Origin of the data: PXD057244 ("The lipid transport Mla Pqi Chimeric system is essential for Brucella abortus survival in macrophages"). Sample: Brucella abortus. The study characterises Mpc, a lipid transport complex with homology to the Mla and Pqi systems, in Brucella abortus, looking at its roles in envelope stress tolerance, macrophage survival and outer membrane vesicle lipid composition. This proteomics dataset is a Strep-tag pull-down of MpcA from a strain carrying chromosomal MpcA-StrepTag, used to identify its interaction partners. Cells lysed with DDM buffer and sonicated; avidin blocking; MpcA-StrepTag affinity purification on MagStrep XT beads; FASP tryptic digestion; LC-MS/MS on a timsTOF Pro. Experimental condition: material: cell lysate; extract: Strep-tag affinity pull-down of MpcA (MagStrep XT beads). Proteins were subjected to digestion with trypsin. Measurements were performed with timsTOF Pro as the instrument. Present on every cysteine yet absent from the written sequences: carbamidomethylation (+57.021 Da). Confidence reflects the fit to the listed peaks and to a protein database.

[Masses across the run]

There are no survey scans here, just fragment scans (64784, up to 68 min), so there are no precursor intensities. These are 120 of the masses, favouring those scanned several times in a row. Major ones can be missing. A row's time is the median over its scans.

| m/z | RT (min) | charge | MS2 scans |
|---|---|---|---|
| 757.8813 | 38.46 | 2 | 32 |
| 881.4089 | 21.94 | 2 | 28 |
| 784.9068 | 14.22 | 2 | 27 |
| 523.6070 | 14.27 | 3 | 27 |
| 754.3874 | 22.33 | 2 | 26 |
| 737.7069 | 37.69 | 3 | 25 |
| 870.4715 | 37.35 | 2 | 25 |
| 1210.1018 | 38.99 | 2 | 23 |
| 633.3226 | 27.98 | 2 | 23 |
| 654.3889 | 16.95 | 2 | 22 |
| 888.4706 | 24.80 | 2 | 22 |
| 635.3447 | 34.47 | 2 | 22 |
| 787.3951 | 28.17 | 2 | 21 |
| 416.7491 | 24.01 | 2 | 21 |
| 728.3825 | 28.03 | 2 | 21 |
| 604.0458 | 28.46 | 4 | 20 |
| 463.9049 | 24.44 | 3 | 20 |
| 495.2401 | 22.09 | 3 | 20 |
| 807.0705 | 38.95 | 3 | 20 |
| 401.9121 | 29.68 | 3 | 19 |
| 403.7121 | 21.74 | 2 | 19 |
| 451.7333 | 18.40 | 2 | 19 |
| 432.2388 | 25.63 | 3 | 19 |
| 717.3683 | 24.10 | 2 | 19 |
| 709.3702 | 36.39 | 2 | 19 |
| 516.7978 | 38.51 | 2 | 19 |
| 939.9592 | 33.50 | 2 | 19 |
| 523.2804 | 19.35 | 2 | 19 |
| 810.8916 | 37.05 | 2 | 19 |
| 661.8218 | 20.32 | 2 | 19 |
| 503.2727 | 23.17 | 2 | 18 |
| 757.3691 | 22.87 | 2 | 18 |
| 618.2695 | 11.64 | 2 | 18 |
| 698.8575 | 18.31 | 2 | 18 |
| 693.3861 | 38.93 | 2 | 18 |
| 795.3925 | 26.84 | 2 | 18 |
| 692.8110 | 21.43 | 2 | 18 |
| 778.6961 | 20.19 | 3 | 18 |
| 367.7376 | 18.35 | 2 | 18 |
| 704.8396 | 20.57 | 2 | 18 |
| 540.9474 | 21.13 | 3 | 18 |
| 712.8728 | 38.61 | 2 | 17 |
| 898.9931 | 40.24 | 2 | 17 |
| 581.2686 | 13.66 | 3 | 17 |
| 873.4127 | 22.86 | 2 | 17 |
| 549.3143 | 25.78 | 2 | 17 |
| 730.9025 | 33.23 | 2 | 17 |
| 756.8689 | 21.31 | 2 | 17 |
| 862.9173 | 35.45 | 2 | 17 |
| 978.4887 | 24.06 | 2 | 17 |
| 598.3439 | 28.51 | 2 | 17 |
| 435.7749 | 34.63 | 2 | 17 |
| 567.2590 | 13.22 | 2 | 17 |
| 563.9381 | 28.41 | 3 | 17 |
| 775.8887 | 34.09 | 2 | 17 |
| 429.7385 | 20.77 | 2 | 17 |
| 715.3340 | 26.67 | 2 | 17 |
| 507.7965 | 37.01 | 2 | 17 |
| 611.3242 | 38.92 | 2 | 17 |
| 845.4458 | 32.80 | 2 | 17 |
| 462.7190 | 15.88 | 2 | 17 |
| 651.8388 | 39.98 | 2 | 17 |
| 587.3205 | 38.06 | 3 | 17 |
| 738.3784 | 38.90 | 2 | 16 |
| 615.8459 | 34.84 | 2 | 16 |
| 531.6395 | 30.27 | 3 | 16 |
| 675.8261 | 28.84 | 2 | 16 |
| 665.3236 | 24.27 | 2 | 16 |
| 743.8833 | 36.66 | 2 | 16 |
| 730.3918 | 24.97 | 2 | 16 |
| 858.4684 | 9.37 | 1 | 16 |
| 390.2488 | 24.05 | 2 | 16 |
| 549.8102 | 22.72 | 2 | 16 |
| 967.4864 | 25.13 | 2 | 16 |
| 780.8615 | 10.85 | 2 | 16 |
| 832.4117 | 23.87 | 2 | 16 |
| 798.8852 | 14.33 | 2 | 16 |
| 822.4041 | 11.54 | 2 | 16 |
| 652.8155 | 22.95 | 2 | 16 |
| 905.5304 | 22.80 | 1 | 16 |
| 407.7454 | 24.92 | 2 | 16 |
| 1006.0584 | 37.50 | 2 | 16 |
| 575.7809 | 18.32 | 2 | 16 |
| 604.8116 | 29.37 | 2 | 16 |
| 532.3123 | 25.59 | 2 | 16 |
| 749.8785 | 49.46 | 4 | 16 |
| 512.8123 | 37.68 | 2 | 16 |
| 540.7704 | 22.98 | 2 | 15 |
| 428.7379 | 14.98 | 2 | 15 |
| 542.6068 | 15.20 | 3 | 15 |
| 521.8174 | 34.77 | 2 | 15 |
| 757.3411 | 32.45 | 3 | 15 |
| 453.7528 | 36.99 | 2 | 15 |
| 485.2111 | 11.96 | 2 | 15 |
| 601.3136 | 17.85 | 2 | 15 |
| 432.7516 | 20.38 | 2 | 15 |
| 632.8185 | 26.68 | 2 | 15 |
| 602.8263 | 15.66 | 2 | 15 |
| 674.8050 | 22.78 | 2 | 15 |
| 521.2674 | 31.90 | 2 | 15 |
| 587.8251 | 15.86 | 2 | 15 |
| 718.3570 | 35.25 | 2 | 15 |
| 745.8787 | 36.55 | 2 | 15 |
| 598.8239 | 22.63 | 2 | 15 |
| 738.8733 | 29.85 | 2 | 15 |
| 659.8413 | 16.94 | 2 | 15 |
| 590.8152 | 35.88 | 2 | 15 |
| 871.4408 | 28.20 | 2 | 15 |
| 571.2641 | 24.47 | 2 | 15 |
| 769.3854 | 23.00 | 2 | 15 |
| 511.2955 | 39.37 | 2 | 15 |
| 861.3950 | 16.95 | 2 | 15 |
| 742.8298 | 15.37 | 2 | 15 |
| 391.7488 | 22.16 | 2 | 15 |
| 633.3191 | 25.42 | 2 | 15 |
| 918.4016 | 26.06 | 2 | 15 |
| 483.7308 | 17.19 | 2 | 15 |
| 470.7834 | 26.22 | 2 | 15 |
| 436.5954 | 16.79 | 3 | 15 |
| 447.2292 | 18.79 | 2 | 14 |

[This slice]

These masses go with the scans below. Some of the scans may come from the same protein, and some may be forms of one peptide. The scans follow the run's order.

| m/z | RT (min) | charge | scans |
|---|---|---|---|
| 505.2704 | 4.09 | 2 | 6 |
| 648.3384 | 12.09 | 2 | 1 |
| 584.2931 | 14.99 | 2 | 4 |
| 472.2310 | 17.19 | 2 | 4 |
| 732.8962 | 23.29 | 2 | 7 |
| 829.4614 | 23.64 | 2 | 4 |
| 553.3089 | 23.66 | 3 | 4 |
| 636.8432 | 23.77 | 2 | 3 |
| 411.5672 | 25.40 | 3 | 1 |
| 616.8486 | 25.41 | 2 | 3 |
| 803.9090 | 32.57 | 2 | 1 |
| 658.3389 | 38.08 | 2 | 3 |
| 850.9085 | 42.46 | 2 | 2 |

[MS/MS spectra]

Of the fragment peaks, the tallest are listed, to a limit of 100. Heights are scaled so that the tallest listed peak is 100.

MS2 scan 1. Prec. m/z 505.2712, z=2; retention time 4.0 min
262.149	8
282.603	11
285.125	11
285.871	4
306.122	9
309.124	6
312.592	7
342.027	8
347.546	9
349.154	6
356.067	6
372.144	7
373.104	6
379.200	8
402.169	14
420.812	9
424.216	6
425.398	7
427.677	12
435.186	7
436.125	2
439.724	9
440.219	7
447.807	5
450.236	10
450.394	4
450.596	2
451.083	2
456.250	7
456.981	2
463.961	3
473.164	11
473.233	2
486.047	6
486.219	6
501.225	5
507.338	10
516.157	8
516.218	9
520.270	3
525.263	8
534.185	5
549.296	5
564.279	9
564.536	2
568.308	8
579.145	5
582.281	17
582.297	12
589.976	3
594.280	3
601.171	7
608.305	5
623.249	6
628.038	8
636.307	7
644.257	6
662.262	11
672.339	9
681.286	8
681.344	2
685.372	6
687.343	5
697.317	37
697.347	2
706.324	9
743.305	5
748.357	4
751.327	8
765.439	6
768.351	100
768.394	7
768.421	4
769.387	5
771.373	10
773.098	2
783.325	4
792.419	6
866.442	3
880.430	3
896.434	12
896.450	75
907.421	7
Annotated peaks: y3 424.22, y4 525.26, y5 582.28, y6 697.32, y7 768.35, y8 896.45, y5-H2O 564.28, y7-NH3 751.33, y8-H2O++ 439.72, y8-NH3++ 440.22, b6-H2O 568.31
Rank 1: IKADGTYNK
How sure: firm, 99%

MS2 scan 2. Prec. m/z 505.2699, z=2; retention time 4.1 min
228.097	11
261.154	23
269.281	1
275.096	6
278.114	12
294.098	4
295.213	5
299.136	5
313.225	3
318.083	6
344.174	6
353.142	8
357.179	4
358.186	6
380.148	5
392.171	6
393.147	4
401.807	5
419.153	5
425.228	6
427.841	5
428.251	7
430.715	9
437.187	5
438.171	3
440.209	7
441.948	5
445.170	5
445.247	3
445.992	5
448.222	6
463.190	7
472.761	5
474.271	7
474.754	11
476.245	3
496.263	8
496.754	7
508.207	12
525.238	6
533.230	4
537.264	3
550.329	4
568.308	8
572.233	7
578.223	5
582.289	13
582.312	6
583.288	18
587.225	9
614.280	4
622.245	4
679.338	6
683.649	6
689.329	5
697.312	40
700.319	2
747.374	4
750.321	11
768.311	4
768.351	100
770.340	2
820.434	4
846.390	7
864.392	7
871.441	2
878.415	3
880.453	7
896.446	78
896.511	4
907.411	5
Same precursor as scan 1 and at about the same time. Shared peaks include scan 1's y5, y6, y7 and y8.
Annotated peaks: y2 261.15, y5 582.29, y6 697.31, y7 768.35, y8 896.45, b3 313.23, b4 428.25, y8-NH3++ 440.21, b3-H2O 295.21, b6-H2O 568.31, b8-NH3 846.39, prec-H2O++ 496.26, prec-NH3++ 496.75, internal YN 278.11
Rank 1: IKADGTYNK
How sure: firm, 99%

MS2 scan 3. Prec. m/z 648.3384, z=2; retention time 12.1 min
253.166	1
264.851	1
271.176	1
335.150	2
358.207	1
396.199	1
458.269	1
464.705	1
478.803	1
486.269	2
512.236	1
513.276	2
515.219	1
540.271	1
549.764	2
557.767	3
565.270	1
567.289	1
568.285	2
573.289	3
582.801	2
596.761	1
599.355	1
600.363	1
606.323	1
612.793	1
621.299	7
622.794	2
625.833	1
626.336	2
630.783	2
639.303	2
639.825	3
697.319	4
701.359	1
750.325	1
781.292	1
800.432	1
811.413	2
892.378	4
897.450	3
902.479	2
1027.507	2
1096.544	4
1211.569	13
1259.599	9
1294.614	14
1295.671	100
Annotated peaks: y6 697.32, y8 897.45, y10 1096.54, b3 271.18, b5 486.27, b6 599.36, b3-H2O 253.17, prec-NH3++ 639.83, prec 1295.67
Rank 1: KAAQSLTSNYGR
How sure: good, 90%

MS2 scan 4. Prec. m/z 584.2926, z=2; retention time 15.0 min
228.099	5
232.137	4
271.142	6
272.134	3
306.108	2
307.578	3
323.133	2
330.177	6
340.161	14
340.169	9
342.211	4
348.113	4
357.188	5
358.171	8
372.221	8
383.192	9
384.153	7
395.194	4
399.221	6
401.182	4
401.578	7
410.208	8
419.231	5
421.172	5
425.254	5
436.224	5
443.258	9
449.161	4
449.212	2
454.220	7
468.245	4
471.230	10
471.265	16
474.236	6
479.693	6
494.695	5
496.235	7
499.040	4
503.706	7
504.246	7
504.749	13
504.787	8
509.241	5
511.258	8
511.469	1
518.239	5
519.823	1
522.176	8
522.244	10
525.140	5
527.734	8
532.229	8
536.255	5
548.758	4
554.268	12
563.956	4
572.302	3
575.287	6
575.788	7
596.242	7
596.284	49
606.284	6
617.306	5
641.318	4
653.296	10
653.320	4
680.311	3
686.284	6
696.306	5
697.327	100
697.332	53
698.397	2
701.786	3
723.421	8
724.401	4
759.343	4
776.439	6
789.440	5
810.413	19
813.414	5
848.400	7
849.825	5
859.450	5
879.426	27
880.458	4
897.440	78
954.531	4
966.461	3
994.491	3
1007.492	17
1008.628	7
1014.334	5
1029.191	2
Against scan 3, the neutral mass is about 128.09 Da lighter. The peaks in common include that scan's y6 and y8. Shifted by that mass: scan 3's b5 to 358.17 (b4 here), b6 to 471.27 (b5 here).
Annotated peaks: y2 232.14, y4 509.24, y5 596.28, y6 697.33, y7 810.41, y8 897.44, b3 271.14, b4 358.17, b5 471.27, b6 572.30, y6-NH3 680.31, y8-H2O 879.43, y9-H2O 1007.49, y9-H2O++ 504.25, y9-NH3++ 504.75, b4-H2O 340.16, b7-H2O 641.32, a4 330.18, a5 443.26, prec-H2O++ 575.29, prec-NH3++ 575.79
Rank 1: AAQSLTSNYGR
How sure: firm, 99%

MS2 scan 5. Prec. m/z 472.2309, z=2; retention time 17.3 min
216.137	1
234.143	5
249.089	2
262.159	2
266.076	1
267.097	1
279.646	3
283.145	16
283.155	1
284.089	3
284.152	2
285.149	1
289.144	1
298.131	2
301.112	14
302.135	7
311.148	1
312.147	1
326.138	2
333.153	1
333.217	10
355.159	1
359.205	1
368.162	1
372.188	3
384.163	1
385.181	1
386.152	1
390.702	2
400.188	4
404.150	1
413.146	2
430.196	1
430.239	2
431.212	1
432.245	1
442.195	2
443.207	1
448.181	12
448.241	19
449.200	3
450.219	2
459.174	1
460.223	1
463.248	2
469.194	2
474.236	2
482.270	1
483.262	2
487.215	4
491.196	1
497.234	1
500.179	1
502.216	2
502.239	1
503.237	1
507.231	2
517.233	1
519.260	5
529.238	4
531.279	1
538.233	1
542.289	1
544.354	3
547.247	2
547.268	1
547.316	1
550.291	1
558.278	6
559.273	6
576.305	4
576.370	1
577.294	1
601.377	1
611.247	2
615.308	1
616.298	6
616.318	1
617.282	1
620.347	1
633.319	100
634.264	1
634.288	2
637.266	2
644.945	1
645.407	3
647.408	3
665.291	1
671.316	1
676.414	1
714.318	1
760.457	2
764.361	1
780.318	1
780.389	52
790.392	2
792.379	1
Annotated peaks: y2 234.14, y3 333.22, y4 448.24, y5 576.31, y6 633.32, y7 780.39, y7++ 390.70, b3 368.16, b5 611.25, y2-H2O 216.14, y4-NH3 431.21, y5-H2O 558.28, y5-NH3 559.27, y5-H2O++ 279.65, y6-H2O 615.31, y6-NH3 616.30, b7-NH3 780.32, a2 283.15, internal DVS 302.14, internal QDVS 430.20, internal FGQD 448.18
Rank 1: YFGQDVSK
How sure: firm, 99%

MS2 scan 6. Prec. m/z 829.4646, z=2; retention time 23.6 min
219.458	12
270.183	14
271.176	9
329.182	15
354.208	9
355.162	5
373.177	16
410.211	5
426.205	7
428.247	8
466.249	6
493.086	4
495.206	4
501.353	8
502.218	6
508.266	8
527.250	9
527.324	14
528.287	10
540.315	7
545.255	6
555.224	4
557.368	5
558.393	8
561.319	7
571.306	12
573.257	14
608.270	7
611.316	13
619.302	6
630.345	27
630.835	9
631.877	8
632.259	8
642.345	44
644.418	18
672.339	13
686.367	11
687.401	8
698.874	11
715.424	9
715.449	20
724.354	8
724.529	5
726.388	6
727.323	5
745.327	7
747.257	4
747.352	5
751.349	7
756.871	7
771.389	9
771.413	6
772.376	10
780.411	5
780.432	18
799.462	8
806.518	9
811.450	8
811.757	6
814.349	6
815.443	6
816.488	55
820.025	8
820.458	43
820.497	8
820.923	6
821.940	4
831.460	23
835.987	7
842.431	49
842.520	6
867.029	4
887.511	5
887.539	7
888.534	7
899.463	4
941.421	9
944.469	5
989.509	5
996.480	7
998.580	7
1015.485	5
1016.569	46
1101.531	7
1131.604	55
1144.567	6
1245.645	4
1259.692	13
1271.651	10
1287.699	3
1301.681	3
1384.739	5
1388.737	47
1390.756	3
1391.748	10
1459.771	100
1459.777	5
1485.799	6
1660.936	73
Annotated peaks: y5 557.37, y6 644.42, y7 715.45, y8 816.49, y9 887.54, y10 1016.57, y11 1131.60, y12 1259.69, y12++ 630.35, y13 1388.74, y14 1459.78, b3 270.18, b5 527.32, b6 642.35, b7 771.39, b8 842.43, b11 1101.53, b13 1271.65, b14 1384.74, y8-NH3 799.46, y10-H2O 998.58, y13-NH3++ 686.37, y15-NH3++ 771.41, prec-H2O++ 820.46, internal AEK 329.18, internal VAEK 428.25, internal EKDE 502.22
Rank 1: VVAEKDEATASGIIVR
How sure: firm, 99%

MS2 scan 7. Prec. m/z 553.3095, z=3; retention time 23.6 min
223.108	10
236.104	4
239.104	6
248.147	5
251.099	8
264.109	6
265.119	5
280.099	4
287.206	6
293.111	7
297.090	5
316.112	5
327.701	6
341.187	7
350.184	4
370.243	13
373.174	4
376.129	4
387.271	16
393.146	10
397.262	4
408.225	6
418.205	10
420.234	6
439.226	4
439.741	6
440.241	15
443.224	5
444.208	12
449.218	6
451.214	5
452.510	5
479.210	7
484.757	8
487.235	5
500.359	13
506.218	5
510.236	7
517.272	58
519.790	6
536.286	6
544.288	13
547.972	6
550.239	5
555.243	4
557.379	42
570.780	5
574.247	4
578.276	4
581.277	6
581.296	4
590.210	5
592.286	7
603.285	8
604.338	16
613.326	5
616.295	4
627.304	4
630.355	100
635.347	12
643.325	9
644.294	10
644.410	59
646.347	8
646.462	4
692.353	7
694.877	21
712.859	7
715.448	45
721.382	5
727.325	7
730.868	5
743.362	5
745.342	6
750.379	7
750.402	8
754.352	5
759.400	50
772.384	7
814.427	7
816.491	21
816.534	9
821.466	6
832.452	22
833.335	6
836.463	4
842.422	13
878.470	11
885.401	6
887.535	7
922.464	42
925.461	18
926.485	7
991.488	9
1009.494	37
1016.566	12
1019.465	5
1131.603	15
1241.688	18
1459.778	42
The same neutral mass as scan 6, at another charge and at about the same time. The peaks in common include scan 6's y6, y7, y8, y9, y10, y11, y12++ and y14.
Annotated peaks: y3 387.27, y4 500.36, y5 557.38, y6 644.41, y7 715.45, y8 816.49, y9 887.54, y10 1016.57, y11 1131.60, y12++ 630.36, y13++ 694.88, y14 1459.78, b8 842.42, y3-NH3 370.24, y12-H2O 1241.69, y14-H2O++ 721.38, b7-NH3 754.35, b9-H2O 925.46, b12-H2O++ 570.78, a8 814.43, internal DEA 316.11, internal EKD 373.17, internal AEKD 444.21
Rank 1: VVAEKDEATASGIIVR
How sure: firm, 99%

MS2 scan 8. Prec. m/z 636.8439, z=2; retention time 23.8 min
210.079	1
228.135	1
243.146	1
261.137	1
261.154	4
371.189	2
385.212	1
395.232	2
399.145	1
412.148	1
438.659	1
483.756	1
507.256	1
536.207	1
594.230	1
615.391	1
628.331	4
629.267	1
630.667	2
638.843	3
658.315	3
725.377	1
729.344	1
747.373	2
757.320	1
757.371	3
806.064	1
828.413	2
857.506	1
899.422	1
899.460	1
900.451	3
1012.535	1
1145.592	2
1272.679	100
Annotated peaks: y2 261.15, y6 615.39, y8 857.51, b6 658.32, b7 757.37, b8 828.41, b9 899.46, b10 1012.54, y2-H2O 243.15, b4-NH3 399.15, prec-NH3++ 628.33, prec 1272.68
Rank 1: KGDDELVAAINK
How sure: good, 90%

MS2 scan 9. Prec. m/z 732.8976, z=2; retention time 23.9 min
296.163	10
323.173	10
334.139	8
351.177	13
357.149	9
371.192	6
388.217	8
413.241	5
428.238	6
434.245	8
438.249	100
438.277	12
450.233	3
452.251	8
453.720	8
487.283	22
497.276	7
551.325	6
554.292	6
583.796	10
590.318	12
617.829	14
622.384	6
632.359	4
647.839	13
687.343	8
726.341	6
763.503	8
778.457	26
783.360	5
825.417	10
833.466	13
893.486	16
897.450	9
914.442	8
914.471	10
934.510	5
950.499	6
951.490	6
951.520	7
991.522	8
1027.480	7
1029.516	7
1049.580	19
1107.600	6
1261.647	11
Annotated peaks: y7 778.46, y8 893.49, b6 687.34, b11 1261.65, b5-H2O 554.29
Rank 1: NDTIKDFADLKGK
How sure: speculative, 35%
Other candidates: LGSTGVGNGVAIPHGK picked at isotope +1 (speculative, 15%)

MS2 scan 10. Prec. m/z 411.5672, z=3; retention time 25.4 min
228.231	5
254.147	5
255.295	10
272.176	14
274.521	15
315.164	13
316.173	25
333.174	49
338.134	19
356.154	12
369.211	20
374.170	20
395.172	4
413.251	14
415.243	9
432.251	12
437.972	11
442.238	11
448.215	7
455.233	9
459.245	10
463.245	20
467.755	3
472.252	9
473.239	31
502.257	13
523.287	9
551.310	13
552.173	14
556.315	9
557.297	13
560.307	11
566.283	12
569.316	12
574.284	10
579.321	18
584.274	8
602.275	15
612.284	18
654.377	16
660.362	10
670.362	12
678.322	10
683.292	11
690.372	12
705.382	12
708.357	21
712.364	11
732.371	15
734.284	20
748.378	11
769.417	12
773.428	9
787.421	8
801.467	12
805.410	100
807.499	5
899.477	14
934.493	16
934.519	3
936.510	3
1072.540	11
Annotated peaks: y3 333.17, y4 432.25, y5 579.32, y6 708.36, y7 805.41, y10++ 560.31, b6 654.38, y3-H2O 315.16, y10-H2O++ 551.31, internal PEF 374.17, internal PEFV 473.24
Rank 1: LSVKPEFVEGK
How sure: firm, 99%

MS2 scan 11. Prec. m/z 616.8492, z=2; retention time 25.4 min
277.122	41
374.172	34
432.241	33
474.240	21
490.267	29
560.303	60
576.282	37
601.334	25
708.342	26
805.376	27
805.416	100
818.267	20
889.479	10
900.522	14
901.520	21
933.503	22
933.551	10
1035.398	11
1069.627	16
The same neutral mass as scan 10, in a different charge state and at about the same time. Recurring here: that scan's y4, y7 and y10++.
Annotated peaks: y4 432.24, y7 805.42, y8 933.50, y10++ 560.30, b8 900.52, internal PEF 374.17
Rank 1: LSVKPEFVEGK
How sure: firm, 99%

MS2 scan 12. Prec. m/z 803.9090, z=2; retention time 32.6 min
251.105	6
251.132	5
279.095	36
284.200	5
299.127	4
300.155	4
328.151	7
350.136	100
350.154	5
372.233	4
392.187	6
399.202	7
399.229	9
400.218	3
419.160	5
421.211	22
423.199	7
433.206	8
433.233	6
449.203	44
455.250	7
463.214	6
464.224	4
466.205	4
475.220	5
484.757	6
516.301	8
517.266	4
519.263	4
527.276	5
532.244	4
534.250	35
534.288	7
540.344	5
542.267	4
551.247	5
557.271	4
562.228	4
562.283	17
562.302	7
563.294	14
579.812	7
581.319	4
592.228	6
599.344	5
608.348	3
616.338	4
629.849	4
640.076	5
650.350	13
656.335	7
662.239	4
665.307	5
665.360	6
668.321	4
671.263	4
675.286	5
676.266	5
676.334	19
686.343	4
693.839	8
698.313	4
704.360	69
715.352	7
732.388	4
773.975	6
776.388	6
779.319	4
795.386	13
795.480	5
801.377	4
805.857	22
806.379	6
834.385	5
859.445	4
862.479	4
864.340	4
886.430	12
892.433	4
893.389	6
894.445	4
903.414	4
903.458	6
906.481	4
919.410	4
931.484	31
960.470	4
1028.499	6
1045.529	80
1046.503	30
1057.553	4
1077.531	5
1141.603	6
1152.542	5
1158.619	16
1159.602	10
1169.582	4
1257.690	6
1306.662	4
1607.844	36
Annotated peaks: y3 433.21, y4 534.25, y6 704.36, y8 931.48, y9 1045.53, y10 1158.62, y10++ 579.81, y11 1257.69, b2 279.10, b3 350.14, b4 449.20, b5 562.28, b6 676.33, b8 903.46, b9 960.47, y6-H2O 686.34, y9-NH3 1028.50, y10-NH3 1141.60, b8-NH3 886.43, a2 251.11, a4 421.21, prec-NH3++ 795.39, internal NQVG 399.20
Rank 1: YDAVINQVGITEER
How sure: firm, 99%

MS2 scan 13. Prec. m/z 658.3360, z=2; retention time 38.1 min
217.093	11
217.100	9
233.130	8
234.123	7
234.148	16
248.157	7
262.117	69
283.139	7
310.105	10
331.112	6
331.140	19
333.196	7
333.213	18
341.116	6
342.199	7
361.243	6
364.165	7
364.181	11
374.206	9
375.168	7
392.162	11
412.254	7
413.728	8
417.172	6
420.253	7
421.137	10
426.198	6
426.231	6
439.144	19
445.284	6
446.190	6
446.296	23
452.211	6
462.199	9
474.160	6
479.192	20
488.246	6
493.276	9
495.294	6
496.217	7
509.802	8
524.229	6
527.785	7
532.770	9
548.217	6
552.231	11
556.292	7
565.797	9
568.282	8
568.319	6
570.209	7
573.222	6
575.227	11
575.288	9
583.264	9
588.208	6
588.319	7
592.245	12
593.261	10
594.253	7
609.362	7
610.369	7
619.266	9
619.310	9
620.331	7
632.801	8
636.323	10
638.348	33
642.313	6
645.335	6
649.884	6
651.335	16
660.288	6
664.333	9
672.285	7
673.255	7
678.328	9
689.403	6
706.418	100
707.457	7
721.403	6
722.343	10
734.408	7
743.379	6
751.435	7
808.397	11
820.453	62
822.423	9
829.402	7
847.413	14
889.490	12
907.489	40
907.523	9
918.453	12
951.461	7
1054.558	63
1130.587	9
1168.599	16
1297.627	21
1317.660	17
Annotated peaks: y2 234.15, y3 333.21, y4 446.30, y5 609.36, y6 706.42, y7 820.45, y8 907.49, y9 1054.56, y9++ 527.79, y10 1168.60, b2 262.12, b4 496.22, y8-H2O 889.49, b3-NH3 392.16, b4-NH3 479.19, b5-H2O 592.25, a2 234.12, internal PYI 374.21, internal NPY 375.17, internal SNPY 462.20
Rank 1: FNFSNPYIVSK
How sure: firm, 99%

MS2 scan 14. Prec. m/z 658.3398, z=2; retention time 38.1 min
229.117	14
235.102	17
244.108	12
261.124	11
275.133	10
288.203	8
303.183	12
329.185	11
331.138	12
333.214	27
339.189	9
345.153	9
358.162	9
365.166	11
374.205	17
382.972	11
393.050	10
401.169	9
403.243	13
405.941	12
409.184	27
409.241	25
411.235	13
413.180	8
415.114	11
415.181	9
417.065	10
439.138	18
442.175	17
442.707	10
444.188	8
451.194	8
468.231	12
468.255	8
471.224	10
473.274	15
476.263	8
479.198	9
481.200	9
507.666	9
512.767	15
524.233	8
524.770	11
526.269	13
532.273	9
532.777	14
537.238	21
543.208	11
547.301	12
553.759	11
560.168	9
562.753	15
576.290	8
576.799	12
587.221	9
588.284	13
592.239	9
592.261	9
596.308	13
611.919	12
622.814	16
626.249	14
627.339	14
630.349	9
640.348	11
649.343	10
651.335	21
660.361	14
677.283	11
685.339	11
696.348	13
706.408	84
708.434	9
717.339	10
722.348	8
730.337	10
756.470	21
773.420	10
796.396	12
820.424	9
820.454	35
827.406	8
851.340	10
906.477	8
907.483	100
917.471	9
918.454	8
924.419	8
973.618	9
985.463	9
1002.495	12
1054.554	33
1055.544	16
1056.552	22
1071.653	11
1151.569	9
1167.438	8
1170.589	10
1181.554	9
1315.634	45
Same precursor as scan 13 and at about the same time. The peaks in common include that scan's y3, y6, y7, y8 and y9.
Annotated peaks: y3 333.21, y6 706.41, y7 820.45, y8 907.48, y9 1054.55, b3 409.18, y10-NH3++ 576.29, b2-H2O 244.11, b4-NH3 479.20, internal PYI 374.21, internal PYIV 473.27
Rank 1: FNFSNPYIVSK
How sure: firm, 99%

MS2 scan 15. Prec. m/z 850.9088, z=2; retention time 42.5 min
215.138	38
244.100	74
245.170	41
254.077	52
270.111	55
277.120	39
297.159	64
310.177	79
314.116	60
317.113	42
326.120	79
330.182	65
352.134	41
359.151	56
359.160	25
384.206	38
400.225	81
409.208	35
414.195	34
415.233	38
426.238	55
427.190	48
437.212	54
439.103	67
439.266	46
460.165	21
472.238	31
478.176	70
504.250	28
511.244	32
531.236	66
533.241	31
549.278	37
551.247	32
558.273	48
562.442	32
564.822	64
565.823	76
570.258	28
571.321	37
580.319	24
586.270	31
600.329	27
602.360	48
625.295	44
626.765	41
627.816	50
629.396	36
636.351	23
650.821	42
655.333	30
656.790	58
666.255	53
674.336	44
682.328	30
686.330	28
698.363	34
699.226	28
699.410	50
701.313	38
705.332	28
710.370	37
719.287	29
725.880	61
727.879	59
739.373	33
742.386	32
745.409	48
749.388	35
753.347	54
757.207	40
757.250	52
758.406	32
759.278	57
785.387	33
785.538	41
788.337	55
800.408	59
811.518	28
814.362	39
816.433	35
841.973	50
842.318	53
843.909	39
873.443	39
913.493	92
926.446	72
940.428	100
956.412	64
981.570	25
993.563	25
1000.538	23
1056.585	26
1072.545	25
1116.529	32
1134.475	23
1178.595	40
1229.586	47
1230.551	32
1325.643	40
Annotated peaks: y3 437.21, y6 800.41, y7 913.49, y9++ 558.27, y10 1229.59, b4 359.16, b5 472.24, b7 701.31, b8 788.34, y11-NH3 1325.64, b11-NH3 1134.48
Rank 1: ADATLNDSLSYLDFR
How sure: good, 90%

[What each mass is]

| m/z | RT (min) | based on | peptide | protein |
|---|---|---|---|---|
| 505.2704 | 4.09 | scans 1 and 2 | IKADGTYNK | fliY |
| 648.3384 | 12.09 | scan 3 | KAAQSLTSNYGR | fliY |
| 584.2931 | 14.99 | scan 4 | AAQSLTSNYGR | fliY |
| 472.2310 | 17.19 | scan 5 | YFGQDVSK | fliY |
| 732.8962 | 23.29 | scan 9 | NDTIKDFADLKGK (only a guess) | fliY, if the peptide is right |
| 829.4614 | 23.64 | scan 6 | VVAEKDEATASGIIVR | fliY |
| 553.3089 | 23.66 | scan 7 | VVAEKDEATASGIIVR | fliY |
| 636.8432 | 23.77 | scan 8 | KGDDELVAAINK | fliY |
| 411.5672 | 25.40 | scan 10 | LSVKPEFVEGK | fliY |
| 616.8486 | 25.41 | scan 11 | LSVKPEFVEGK | fliY |
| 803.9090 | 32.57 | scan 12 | YDAVINQVGITEER | fliY |
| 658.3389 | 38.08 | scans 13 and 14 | FNFSNPYIVSK | fliY |
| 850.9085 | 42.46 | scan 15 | ADATLNDSLSYLDFR | fliY |

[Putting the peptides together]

- Scans 1, 2, 3, 4, 5, 6, 7, 8, 10, 11, 12, 13, 14 and 15: 10 peptides of FliY, amino acid ABC transporter, periplasmic amino acid-binding protein (fliY, Q578H0). These scans cover residues 71-81, 94-107, 111-121, 143-154, 181-195, 205-232, 237-245 and 250-257 of its 257 residues. Scan 9 may belong here too.